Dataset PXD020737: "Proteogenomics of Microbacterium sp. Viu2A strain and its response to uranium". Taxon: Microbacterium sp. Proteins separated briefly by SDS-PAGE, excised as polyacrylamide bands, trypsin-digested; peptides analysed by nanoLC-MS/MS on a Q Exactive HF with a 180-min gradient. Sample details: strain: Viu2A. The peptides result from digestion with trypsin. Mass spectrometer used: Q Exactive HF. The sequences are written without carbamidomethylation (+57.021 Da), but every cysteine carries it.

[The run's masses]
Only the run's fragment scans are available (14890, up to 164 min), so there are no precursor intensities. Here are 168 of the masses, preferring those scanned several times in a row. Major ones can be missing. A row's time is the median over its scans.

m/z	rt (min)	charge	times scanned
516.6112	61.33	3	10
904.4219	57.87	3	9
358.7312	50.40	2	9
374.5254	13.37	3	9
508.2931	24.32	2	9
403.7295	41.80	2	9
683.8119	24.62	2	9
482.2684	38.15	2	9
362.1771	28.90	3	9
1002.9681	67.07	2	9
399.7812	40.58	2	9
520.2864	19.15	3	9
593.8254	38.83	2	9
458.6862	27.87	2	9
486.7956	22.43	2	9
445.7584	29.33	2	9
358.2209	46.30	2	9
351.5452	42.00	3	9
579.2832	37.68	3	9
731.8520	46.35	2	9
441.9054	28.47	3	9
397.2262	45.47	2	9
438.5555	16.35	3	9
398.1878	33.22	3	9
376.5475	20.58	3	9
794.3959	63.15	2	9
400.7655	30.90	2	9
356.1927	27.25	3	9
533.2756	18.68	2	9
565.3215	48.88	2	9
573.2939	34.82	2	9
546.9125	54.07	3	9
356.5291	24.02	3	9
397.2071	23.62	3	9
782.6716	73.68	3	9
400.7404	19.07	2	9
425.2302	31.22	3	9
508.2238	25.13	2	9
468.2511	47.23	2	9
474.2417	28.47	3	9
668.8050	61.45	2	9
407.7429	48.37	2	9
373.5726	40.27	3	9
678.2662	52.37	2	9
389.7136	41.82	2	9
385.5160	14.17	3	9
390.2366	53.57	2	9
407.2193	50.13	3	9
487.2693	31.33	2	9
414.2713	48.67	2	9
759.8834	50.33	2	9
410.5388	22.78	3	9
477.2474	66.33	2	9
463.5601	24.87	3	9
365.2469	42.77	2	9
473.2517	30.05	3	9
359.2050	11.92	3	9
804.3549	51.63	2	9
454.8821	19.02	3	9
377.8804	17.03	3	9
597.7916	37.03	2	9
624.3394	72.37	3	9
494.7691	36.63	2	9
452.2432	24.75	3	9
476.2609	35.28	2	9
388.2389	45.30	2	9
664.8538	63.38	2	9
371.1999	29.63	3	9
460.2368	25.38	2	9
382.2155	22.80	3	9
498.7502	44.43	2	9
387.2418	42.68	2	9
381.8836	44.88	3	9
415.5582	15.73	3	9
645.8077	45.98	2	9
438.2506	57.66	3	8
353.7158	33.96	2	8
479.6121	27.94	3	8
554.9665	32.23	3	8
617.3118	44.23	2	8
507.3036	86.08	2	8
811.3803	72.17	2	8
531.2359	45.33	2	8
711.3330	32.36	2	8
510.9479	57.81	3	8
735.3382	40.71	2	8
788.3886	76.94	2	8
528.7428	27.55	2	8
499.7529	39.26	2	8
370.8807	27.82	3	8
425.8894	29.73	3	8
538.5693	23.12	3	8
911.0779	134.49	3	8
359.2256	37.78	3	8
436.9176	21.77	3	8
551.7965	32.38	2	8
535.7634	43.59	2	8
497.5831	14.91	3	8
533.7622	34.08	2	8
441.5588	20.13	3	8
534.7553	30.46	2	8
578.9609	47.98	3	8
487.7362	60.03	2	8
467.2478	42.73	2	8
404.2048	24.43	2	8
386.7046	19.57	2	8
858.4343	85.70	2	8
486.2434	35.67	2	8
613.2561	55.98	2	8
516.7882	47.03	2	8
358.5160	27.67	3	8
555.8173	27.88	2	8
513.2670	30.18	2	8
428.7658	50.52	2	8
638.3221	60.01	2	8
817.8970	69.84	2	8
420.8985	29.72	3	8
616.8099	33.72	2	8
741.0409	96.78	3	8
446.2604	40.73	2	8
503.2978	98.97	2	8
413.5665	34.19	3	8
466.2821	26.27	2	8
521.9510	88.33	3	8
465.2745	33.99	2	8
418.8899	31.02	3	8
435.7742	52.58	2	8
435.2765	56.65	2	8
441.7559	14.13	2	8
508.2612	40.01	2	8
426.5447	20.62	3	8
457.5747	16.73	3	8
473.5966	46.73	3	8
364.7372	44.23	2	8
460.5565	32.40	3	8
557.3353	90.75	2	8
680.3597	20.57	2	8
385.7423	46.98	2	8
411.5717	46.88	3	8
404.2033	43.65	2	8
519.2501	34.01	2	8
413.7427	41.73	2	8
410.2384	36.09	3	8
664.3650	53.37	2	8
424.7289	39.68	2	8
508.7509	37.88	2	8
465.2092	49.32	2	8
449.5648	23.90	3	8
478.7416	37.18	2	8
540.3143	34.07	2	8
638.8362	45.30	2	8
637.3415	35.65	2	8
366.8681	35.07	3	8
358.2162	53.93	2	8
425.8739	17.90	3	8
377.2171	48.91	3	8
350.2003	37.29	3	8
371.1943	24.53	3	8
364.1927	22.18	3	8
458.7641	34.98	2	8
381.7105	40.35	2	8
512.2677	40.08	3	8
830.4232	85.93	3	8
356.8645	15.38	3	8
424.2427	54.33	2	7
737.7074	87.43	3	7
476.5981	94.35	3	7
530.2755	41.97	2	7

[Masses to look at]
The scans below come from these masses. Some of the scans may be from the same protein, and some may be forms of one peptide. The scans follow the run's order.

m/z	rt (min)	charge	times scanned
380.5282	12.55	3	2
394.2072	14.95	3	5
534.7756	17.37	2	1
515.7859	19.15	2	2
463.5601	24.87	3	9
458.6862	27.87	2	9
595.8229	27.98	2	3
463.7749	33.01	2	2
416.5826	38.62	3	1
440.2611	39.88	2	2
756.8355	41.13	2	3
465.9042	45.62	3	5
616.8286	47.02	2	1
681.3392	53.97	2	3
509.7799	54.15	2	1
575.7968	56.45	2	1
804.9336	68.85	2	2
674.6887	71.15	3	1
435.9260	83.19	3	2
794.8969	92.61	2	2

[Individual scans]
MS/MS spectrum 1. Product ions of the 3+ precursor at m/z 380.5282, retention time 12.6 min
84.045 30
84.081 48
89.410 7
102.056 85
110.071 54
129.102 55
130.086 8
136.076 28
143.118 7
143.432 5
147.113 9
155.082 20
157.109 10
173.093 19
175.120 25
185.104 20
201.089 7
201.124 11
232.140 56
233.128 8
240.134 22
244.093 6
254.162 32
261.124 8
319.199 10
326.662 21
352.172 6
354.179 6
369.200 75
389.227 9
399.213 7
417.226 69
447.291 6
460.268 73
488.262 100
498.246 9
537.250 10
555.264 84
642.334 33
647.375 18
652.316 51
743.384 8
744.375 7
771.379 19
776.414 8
Leading candidate: RPYAPGEHGR
Match probability: 99%
Source protein: 30S ribosomal protein S4 (rpsD, A0ACD4BAF8, Microbacterium maritypicum)
Peak annotations: 488.26 [b4]; 102.06 [Imm-E]; 555.26 [y5]; 369.20 [y3]; 460.27 [a4]; 417.23 [b3]; 232.14 [y2]; 110.07 [Imm-H]; 652.32 [y6]; 642.33 [b6]; 254.16 [b2]; 84.05 [Imm-E-H2O]; 136.08 [Imm-Y]; 175.12 [y1]; 326.66 [y6 2+]; 155.08 [int. PG]; 185.10 [y3 2+]; 771.38 [b7]; 157.11 [y1-H2O]; 537.25 [y5-H2O]; 498.25 [y4]; 389.23 [a3]; 743.38 [a7]; 233.13 [int. PY-CO]; 261.12 [int. PY]; 399.21 [b3-H2O]; 352.17 [y3-NH3]

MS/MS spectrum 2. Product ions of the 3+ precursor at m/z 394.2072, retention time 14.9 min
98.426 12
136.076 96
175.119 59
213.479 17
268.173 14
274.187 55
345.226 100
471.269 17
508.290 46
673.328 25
Leading candidate: RKADSDYAVR
Match probability: 99%
Source protein: 30S ribosomal protein S4 (rpsD, A0ACD4BAF8, Microbacterium maritypicum)
Peak annotations: 345.23 [y3]; 136.08 [Imm-Y]; 175.12 [y1]; 274.19 [y2]; 508.29 [y4]; 673.33 [b6]; 471.27 [b4]

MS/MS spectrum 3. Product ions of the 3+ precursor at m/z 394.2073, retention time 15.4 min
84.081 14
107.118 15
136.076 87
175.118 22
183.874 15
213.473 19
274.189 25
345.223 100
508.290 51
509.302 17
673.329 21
Same precursor as scan 2. Shared peaks include that scan's b6, y1, y2, y3 and y4.
Leading candidate: RKADSDYAVR
Match probability: 90%
Source protein: 30S ribosomal protein S4 (rpsD, A0ACD4BAF8, Microbacterium maritypicum)
Peak annotations: 345.22 [y3]; 136.08 [Imm-Y]; 508.29 [y4]; 274.19 [y2]; 175.12 [y1]; 673.33 [b6]; 84.08 [Imm-K-NH3]

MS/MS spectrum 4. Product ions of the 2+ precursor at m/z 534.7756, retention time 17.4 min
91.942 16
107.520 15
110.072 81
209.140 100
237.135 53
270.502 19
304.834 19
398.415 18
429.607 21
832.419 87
Leading candidate: HVTNEAIER
Match probability: 60%
Source protein: Acyl-CoA dehydrogenase (F6W70_11945, A0AAD3ZY67, Microbacterium maritypicum), if the peptide is right
Peak annotations: 209.14 [a2]; 832.42 [y7]; 110.07 [Imm-H]; 237.14 [b2]

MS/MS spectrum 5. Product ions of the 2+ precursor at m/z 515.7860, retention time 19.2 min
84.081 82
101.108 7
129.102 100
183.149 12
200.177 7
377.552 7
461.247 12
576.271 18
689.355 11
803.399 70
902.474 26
Leading candidate: KVNLDANTR
Match probability: 99%
Source protein: Translational GTPase TypA (typA, A0ACD4B2Q7, Microbacterium maritypicum)
Peak annotations: 84.08 [Imm-K-NH3]; 803.40 [y7]; 902.47 [y8]; 576.27 [y5]; 461.25 [y4]; 689.36 [y6]; 200.18 [a2]; 101.11 [a1]

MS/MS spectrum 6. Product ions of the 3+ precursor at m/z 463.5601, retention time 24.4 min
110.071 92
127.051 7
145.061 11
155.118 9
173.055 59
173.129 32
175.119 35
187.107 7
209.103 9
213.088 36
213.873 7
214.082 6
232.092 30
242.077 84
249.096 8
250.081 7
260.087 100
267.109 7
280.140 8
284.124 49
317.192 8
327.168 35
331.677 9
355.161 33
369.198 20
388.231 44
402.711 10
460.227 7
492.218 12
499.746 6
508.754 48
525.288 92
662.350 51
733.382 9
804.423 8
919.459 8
Leading candidate: DGSIPDAAHHAAAR
Match probability: 99%
Source protein: a variant or close relative of Uncharacterized protein (F6W70_02645, A0AAD3X4K1, Microbacterium maritypicum)
Peak annotations: 260.09 [b3]; 525.29 [y5]; 110.07 [Imm-H]; 242.08 [b3-H2O]; 173.06 [b2]; 662.35 [y6]; 284.12 [int. PDA]; 508.75 [y10 2+]; 388.23 [y4]; 213.09 [int. PD]; 175.12 [y1]; 355.16 [b4-H2O]; 232.09 [a3]; 492.22 [b10-H2O 2+]; 145.06 [a2]; 402.71 [y8 2+]; 331.68 [y6 2+]; 733.38 [y7]; 209.10 [int. AH]; 317.19 [y3]; 280.14 [int. AAH]; 804.42 [y8]; 919.46 [y9]; 460.23 [y9 2+]; 499.75 [y10-H2O 2+]

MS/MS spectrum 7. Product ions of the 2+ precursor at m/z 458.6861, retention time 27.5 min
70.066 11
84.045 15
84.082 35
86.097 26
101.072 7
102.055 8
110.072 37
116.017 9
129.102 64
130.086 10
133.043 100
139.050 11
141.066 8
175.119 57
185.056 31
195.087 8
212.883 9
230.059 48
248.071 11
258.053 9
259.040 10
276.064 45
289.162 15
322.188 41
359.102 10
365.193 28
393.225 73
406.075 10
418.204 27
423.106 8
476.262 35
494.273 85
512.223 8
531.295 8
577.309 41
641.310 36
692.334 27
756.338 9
Leading candidate: CDM[Oxidation]TAFR
Match probability: 99%
Source protein: Uncharacterized protein (F6W70_02645, A0AAD3X4K1, Microbacterium maritypicum)
Peak annotations: 133.04 [a1]; 494.27 [y4]; 393.23 [y3]; 175.12 [y1]; 276.06 [b2]; 577.31 [y5-CH4SO]; 322.19 [y2]; 641.31 [y5]; 476.26 [y4-H2O]; 692.33 [y6-CH4SO]; 248.07 [a2]; 359.10 [b3-CH4SO]; 756.34 [y6]; 258.05 [b2-H2O]; 423.11 [b3]

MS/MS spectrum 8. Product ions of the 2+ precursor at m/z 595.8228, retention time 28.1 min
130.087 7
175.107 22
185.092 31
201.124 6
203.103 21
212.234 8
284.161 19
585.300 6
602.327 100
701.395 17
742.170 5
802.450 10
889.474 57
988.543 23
Leading candidate: TTVSTVPTTQR
Match probability: 99%
Source protein: biotin carboxylase (MLI01_15450, A0A4Y4B8A4, Microbacterium maritypicum)
Peak annotations: 602.33 [y5]; 889.47 [y8]; 185.09 [b2-H2O]; 988.54 [y9]; 175.11 [a2]; 203.10 [b2]; 284.16 [b3-H2O]; 701.40 [y6]; 802.45 [y7]; 585.30 [y5-NH3]; 201.12 [int. TV]

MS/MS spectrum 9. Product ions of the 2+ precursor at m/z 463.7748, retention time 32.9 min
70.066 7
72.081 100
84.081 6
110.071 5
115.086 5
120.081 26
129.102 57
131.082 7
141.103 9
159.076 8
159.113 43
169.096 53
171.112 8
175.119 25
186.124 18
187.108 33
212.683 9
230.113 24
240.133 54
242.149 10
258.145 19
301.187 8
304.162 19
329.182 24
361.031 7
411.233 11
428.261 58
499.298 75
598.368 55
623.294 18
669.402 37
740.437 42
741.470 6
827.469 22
Leading candidate: VSAAVAPGVR
Match probability: 99%
Source protein: 3-dehydroquinate synthase (aroB, A0AAD3ZZV6, Microbacterium maritypicum)
Peak annotations: 72.08 [Imm-V]; 499.30 [y5]; 428.26 [y4]; 598.37 [y6]; 240.13 [b3-H2O]; 169.10 [b2-H2O]; 159.11 [a2]; 740.44 [y8]; 669.40 [y7]; 187.11 [b2]; 175.12 [y1]; 230.11 [int. SAA]; 329.18 [b4]; 827.47 [y9]; 258.15 [b3]; 411.23 [y4-NH3]; 242.15 [int. AAV]; 159.08 [int. SA]; 171.11 [int. AV]; 301.19 [a4]; 70.07 [Imm-P]; 131.08 [int. SA-CO]

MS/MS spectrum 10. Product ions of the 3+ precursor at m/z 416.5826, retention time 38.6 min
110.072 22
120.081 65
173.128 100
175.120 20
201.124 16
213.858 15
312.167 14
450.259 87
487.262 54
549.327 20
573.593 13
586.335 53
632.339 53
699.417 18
Leading candidate: RGVHVIVGTPGR
Match probability: 90%
Source protein: ATP-dependent RNA helicase DeaD (deaD, A0A4Y4B6P1, Microbacterium maritypicum)
Peak annotations: 450.26 [b4]; 487.26 [y5]; 586.34 [y6]; 110.07 [Imm-H]; 549.33 [b5]; 175.12 [y1]; 699.42 [y7]; 312.17 [y3-NH3]

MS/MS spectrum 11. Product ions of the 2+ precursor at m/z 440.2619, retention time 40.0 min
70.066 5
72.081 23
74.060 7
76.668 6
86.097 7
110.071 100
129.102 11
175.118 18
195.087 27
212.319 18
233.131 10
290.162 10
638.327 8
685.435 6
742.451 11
Leading candidate: HGLQGVLR
Match probability: 90%
Source protein: Kynureninase (PWF71_14335, A0AAJ6AMB6, Microbacterium maritypicum)
Peak annotations: 110.07 [Imm-H]; 195.09 [b2]; 72.08 [Imm-V]; 175.12 [y1]; 742.45 [y7]; 290.16 [b3-H2O]; 86.10 [Imm-L/I]; 685.44 [y6]

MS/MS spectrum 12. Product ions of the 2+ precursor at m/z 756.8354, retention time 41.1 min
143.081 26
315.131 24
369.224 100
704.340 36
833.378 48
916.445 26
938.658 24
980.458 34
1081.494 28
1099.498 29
Leading candidate: AASSDTFESM[Oxidation]TPPR
Match probability: 90%
Source protein: Translational GTPase TypA (typA, A0ACD4B2Q7, Microbacterium maritypicum)
Peak annotations: 369.22 [y3]; 833.38 [y7]; 704.34 [y6]; 980.46 [y8]; 1081.49 [y9]; 143.08 [b2]; 916.45 [y8-CH4SO]

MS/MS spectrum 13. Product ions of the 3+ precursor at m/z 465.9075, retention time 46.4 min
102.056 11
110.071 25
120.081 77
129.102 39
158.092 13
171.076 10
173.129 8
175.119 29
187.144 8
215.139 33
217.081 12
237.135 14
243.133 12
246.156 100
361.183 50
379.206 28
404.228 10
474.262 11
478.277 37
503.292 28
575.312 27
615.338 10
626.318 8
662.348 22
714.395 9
Leading candidate: LEKESFSTIDAR
Match probability: 99%
Source protein: ABC transporter permease (NMQ05_11480, A0ACD4B2X1, Microbacterium maritypicum)
Peak annotations: 246.16 [y2]; 120.08 [Imm-F]; 361.18 [y3]; 215.14 [a2]; 175.12 [y1]; 575.31 [y5]; 662.35 [y6]; 158.09 [y1-NH3]; 217.08 [int. ES]; 243.13 [b2]; 102.06 [Imm-E]; 474.26 [y4]

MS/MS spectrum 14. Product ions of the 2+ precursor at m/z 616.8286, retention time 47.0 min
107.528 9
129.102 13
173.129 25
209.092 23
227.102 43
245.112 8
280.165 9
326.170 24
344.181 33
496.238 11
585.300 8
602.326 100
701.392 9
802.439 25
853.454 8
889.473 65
Relative to scan 8, this peptide measures about 42.01 Da heavier. The peaks in common include scan 8's y5, y6, y7 and y8. Shifted by that mass: scan 8's b2 to 245.11.
Leading candidate: [Acetyl]-TTVSTVPTTQR
Match probability: 99%
Source protein: biotin carboxylase (MLI01_15450, A0A4Y4B8A4, Microbacterium maritypicum)
Peak annotations: 602.33 [y5]; 889.47 [y8]; 227.10 [b2-H2O]; 344.18 [b3]; 802.44 [y7]; 326.17 [b3-H2O]; 701.39 [y6]; 245.11 [b2]; 585.30 [y5-NH3]

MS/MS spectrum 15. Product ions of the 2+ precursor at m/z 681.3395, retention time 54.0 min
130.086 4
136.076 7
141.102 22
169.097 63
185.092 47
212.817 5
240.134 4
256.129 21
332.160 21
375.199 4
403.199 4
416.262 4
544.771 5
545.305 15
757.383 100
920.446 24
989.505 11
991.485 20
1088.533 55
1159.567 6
Leading candidate: TTAPAYPDEGALR
Match probability: 99%
Source protein: Sulfurtransferase (F6W70_08780, A0A4Y4B5P2, Microbacterium maritypicum)
Peak annotations: 757.38 [y7]; 169.10 [int. AP]; 1088.53 [y10]; 185.09 [b2-H2O]; 920.45 [y8]; 141.10 [int. AP-CO]; 256.13 [b3-H2O]; 332.16 [int. PAY]; 991.49 [y9]; 545.31 [y5]; 136.08 [Imm-Y]; 1159.57 [y11]; 544.77 [y10 2+]; 416.26 [y4]; 240.13 [int. APA]; 403.20 [int. APAY]

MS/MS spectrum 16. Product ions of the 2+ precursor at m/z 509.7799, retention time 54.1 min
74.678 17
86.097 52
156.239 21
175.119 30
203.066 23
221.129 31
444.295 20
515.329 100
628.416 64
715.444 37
Leading candidate: SDTSLAAVVR
Match probability: 99%
Source protein: Release factor glutamine methyltransferase (prmC, A0AAJ5SLZ5, Microbacterium maritypicum)
Peak annotations: 515.33 [y5]; 628.42 [y6]; 86.10 [Imm-L/I]; 715.44 [y7]; 175.12 [y1]; 203.07 [b2]; 444.30 [y4]

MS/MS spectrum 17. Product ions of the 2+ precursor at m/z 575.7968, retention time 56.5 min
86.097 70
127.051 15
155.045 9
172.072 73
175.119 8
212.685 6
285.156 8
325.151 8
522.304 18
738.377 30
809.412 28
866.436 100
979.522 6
Leading candidate: GNIGASEFVTR
Match probability: 99%
Source protein: Phenylalanine--tRNA ligase beta subunit (pheT, A0A4Y4B377, Microbacterium maritypicum)
Peak annotations: 866.44 [y8]; 172.07 [b2]; 86.10 [Imm-L/I]; 738.38 [y6]; 809.41 [y7]; 522.30 [y4]; 155.05 [b2-NH3]; 175.12 [y1]; 285.16 [b3]; 325.15 [b4-NH3]; 979.52 [y9]

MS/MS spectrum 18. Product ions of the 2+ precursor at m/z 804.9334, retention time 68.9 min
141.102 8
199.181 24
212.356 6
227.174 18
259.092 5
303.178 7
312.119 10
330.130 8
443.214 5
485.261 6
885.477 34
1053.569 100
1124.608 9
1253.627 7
Leading candidate: LIEEAPAPGLSVEQR
Match probability: 90%
Source protein: biotin carboxylase (MLI01_15450, A0A4Y4B8A4, Microbacterium maritypicum)
Peak annotations: 1053.57 [y10]; 885.48 [y8]; 199.18 [a2]; 227.17 [b2]; 312.12 [int. EEA-H2O]; 1124.61 [y11]; 330.13 [int. EEA]; 303.18 [y2]; 485.26 [b4]; 443.21 [int. IEEA]; 259.09 [int. EE]

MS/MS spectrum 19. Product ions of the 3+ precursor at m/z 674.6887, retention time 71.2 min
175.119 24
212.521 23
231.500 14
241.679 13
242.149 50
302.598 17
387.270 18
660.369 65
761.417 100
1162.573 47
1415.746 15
Leading candidate: LQVEHPVTEEVTGTDLVR
Match probability: 90%
Source protein: biotin carboxylase (MLI01_15450, A0A4Y4B8A4, Microbacterium maritypicum)
Peak annotations: 761.42 [y7]; 660.37 [y6]; 242.15 [b2]; 1162.57 [b10]; 175.12 [y1]; 387.27 [y3]; 1415.75 [y13]

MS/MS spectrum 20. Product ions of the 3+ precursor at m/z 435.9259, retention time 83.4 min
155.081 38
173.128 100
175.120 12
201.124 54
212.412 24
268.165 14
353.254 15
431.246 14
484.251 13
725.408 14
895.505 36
Leading candidate: SLIPGLLQTAHR
Match probability: 90%
Source protein: Phenylalanine--tRNA ligase beta subunit (pheT, A0A4Y4B377, Microbacterium maritypicum)
Peak annotations: 173.13 [a2]; 201.12 [b2]; 155.08 [int. PG]; 895.51 [y8]; 268.17 [int. IPG]; 725.41 [y6]; 175.12 [y1]

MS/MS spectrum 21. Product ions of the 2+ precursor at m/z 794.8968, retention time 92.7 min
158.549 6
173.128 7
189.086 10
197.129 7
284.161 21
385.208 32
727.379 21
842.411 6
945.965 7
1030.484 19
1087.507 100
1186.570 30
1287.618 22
Leading candidate: STLTVGSTDYEIFR
Match probability: 99%
Source protein: Aconitate hydratase A (F6W70_08850, A0AAD3X587, Microbacterium maritypicum)
Peak annotations: 1087.51 [y9]; 385.21 [b4-H2O]; 1186.57 [y10]; 1287.62 [y11]; 727.38 [y5]; 284.16 [b3-H2O]; 1030.48 [y8]; 189.09 [b2]; 842.41 [y6]

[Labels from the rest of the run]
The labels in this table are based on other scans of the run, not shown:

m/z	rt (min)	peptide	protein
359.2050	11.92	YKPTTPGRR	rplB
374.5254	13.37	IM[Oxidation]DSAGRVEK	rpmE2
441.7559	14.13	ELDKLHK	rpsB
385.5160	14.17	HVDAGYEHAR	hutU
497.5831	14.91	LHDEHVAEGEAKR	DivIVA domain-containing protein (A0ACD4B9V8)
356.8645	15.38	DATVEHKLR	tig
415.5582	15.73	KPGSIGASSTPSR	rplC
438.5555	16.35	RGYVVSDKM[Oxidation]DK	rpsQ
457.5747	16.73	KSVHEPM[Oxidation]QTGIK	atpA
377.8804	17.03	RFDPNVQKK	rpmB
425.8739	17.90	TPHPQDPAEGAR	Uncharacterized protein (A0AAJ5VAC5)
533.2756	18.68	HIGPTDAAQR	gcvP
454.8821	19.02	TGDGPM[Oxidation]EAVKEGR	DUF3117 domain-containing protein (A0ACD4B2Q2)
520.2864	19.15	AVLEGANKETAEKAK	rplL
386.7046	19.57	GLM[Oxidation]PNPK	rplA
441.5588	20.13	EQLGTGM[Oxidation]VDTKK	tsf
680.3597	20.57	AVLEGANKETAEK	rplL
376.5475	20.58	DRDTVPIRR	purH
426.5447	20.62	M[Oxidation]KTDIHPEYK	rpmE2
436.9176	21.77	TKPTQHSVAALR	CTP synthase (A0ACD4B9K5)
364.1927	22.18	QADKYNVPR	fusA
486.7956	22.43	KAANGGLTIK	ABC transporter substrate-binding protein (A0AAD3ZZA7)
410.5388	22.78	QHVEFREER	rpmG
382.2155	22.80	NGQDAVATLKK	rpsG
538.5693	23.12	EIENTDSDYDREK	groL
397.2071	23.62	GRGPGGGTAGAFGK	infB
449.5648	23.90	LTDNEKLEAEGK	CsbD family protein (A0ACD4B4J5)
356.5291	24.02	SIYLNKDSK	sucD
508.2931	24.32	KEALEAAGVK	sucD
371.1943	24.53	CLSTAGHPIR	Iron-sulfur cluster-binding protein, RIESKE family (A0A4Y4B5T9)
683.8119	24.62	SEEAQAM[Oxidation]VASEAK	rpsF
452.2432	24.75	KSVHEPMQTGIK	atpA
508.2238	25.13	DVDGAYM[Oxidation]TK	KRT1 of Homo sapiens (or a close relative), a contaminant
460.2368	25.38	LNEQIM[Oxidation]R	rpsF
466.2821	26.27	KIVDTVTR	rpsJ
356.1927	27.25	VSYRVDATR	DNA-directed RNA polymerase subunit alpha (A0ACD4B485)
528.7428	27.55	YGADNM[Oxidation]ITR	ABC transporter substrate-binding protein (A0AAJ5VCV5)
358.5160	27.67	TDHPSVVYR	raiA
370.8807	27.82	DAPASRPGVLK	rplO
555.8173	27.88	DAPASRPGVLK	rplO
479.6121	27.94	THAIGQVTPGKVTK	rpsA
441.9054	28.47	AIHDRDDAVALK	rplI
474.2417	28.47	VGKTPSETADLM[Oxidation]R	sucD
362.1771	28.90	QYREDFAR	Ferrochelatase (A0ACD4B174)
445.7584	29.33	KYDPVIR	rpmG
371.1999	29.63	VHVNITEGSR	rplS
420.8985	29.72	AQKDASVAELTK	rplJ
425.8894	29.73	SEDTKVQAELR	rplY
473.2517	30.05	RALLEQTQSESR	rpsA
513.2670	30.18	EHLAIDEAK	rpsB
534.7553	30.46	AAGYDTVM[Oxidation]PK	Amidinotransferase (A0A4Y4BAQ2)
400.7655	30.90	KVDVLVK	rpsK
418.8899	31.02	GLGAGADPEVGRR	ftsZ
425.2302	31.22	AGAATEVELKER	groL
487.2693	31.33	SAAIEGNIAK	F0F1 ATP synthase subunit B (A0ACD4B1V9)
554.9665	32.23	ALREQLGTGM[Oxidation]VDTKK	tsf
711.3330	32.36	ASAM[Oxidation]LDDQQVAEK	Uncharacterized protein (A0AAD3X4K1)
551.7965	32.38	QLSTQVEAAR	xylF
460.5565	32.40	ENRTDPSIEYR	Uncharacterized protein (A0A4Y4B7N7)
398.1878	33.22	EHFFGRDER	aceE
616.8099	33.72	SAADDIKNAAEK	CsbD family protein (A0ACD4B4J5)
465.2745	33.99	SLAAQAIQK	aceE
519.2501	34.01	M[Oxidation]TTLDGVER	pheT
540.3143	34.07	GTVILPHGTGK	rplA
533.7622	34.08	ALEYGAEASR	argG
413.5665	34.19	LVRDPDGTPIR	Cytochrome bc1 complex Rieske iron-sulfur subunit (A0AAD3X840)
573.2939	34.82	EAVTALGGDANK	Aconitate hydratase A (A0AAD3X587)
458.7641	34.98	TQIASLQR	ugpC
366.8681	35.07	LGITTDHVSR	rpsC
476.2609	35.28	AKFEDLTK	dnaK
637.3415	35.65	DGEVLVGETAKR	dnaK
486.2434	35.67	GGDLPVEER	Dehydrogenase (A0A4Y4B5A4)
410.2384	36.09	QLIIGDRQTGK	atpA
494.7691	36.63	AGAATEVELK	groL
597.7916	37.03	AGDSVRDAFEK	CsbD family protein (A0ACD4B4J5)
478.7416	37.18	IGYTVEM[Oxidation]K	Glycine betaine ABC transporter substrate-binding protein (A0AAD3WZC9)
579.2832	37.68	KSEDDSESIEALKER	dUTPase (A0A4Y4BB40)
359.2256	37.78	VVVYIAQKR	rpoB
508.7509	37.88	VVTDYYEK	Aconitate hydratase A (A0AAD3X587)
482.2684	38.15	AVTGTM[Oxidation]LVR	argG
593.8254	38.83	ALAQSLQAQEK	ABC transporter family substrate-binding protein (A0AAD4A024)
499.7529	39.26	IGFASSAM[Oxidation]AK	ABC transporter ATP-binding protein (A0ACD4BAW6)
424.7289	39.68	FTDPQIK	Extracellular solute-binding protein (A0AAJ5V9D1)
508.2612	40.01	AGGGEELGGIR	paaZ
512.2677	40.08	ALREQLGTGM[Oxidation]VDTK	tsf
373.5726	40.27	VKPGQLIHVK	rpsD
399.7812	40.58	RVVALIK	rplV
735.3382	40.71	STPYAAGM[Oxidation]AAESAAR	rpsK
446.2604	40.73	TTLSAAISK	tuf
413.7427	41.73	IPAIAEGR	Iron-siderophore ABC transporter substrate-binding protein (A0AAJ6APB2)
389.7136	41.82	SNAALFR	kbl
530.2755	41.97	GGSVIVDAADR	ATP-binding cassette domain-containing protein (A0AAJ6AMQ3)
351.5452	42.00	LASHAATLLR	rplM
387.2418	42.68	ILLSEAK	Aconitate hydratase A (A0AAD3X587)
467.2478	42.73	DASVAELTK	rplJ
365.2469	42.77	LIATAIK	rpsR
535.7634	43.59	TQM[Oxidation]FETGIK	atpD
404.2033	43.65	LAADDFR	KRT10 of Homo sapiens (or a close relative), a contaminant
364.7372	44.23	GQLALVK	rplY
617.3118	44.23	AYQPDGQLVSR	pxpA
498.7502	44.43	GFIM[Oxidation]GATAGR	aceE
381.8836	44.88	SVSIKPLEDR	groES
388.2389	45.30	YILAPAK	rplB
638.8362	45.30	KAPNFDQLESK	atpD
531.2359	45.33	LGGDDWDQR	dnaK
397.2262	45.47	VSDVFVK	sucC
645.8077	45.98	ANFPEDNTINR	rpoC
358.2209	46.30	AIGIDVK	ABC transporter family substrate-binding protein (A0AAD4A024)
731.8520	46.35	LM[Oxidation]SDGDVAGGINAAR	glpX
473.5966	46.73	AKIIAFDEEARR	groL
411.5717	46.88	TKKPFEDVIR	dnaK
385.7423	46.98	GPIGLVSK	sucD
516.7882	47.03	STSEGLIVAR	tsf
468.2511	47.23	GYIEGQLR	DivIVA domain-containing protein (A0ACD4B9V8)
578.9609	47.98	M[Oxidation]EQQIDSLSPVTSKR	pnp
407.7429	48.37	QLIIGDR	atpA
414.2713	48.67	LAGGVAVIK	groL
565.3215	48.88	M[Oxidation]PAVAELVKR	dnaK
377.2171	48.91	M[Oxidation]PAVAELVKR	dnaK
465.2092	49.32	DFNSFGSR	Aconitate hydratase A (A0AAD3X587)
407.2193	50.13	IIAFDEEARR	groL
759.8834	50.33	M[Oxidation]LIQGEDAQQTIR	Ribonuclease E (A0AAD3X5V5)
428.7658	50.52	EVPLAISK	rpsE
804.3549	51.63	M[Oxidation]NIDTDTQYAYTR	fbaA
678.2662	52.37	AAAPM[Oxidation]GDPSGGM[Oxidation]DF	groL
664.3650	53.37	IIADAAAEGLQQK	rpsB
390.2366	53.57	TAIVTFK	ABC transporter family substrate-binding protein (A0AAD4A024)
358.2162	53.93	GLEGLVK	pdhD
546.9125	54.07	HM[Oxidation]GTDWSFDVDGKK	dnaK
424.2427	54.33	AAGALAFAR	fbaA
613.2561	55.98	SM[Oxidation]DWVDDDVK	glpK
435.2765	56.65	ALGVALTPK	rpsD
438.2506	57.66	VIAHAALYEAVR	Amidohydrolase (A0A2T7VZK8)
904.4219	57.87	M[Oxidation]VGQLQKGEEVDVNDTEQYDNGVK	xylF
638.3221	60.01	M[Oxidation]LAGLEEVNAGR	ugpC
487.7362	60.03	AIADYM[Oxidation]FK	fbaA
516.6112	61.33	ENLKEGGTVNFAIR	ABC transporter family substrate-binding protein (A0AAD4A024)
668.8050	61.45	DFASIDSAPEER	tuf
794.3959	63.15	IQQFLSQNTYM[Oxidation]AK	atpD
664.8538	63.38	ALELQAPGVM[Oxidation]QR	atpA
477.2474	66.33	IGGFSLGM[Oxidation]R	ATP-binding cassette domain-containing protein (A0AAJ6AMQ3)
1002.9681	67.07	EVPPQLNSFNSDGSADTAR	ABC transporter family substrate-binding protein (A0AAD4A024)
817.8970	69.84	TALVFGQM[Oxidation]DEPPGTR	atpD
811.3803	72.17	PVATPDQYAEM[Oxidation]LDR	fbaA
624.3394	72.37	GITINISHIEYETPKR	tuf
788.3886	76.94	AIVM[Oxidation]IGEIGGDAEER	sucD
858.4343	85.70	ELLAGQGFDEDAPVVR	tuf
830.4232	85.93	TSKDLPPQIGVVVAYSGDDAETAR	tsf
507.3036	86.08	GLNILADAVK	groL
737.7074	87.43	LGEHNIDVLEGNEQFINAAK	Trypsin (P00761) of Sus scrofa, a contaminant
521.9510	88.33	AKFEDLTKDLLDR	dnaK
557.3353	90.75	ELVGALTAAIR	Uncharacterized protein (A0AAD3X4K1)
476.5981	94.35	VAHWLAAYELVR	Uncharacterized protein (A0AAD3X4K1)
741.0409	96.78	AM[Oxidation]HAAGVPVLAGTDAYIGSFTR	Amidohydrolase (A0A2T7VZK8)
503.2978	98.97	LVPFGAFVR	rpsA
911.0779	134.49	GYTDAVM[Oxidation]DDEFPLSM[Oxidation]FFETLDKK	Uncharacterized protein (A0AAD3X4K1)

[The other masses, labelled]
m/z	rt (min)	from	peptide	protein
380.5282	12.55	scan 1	RPYAPGEHGR	rpsD
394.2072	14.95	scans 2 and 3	RKADSDYAVR	rpsD
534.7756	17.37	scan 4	HVTNEAIER (uncertain)	Acyl-CoA dehydrogenase (A0AAD3ZY67), if the peptide is right
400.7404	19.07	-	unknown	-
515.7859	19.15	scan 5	KVNLDANTR	typA
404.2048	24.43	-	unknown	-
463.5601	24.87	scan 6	DGSIPDAAHHAAAR	a variant or close relative of Uncharacterized protein (A0AAD3X4K1)
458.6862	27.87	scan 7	CDM[Oxidation]TAFR	Uncharacterized protein (A0AAD3X4K1)
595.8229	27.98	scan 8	TTVSTVPTTQR	biotin carboxylase (A0A4Y4B8A4)
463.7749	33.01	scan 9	VSAAVAPGVR	aroB
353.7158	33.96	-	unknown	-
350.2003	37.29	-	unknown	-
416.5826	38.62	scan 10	RGVHVIVGTPGR	deaD
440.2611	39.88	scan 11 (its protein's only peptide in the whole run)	HGLQGVLR	Kynureninase (A0AAJ6AMB6) (rests on one peptide)
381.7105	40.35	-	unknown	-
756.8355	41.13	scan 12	AASSDTFESM[Oxidation]TPPR	typA
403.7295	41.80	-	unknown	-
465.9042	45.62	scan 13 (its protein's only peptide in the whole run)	LEKESFSTIDAR	ABC transporter permease (A0ACD4B2X1) (rests on one peptide)
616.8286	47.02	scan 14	[Acetyl]-TTVSTVPTTQR	biotin carboxylase (A0A4Y4B8A4)
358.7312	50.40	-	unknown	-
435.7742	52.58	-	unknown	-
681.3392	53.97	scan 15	TTAPAYPDEGALR	Sulfurtransferase (A0A4Y4B5P2)
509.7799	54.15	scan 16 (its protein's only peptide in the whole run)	SDTSLAAVVR	prmC (rests on one peptide)
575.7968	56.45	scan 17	GNIGASEFVTR	pheT
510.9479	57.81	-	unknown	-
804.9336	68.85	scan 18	LIEEAPAPGLSVEQR	biotin carboxylase (A0A4Y4B8A4)
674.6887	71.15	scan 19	LQVEHPVTEEVTGTDLVR	biotin carboxylase (A0A4Y4B8A4)
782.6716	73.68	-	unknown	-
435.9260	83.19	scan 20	SLIPGLLQTAHR	pheT
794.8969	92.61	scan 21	STLTVGSTDYEIFR	Aconitate hydratase A (A0AAD3X587)

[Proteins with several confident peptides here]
- Scans 1, 2 and 3: 2 peptides of 30S ribosomal protein S4 (rpsD, A0ACD4BAF8, Microbacterium maritypicum). These scans cover residues 32-41 and 44-53 of its 209 residues.
- Scans 5 and 12: 2 peptides of Translational GTPase TypA (typA, A0ACD4B2Q7, Microbacterium maritypicum). These scans cover residues 574-587 and 615-623 of its 637 residues.
- Scans 6 and 7: 2 peptides of Uncharacterized protein (F6W70_02645, A0AAD3X4K1, Microbacterium maritypicum) or of its close relatives.
- Scans 8, 14, 18 and 19: 3 peptides of biotin carboxylase (MLI01_15450, A0A4Y4B8A4, Microbacterium maritypicum). These scans cover residues 2-12, 246-260 and 301-318 of its 579 residues.
- Scans 17 and 20: 2 peptides of Phenylalanine--tRNA ligase beta subunit (pheT, A0A4Y4B377, Microbacterium maritypicum). These scans cover residues 224-234 and 565-576 of its 836 residues.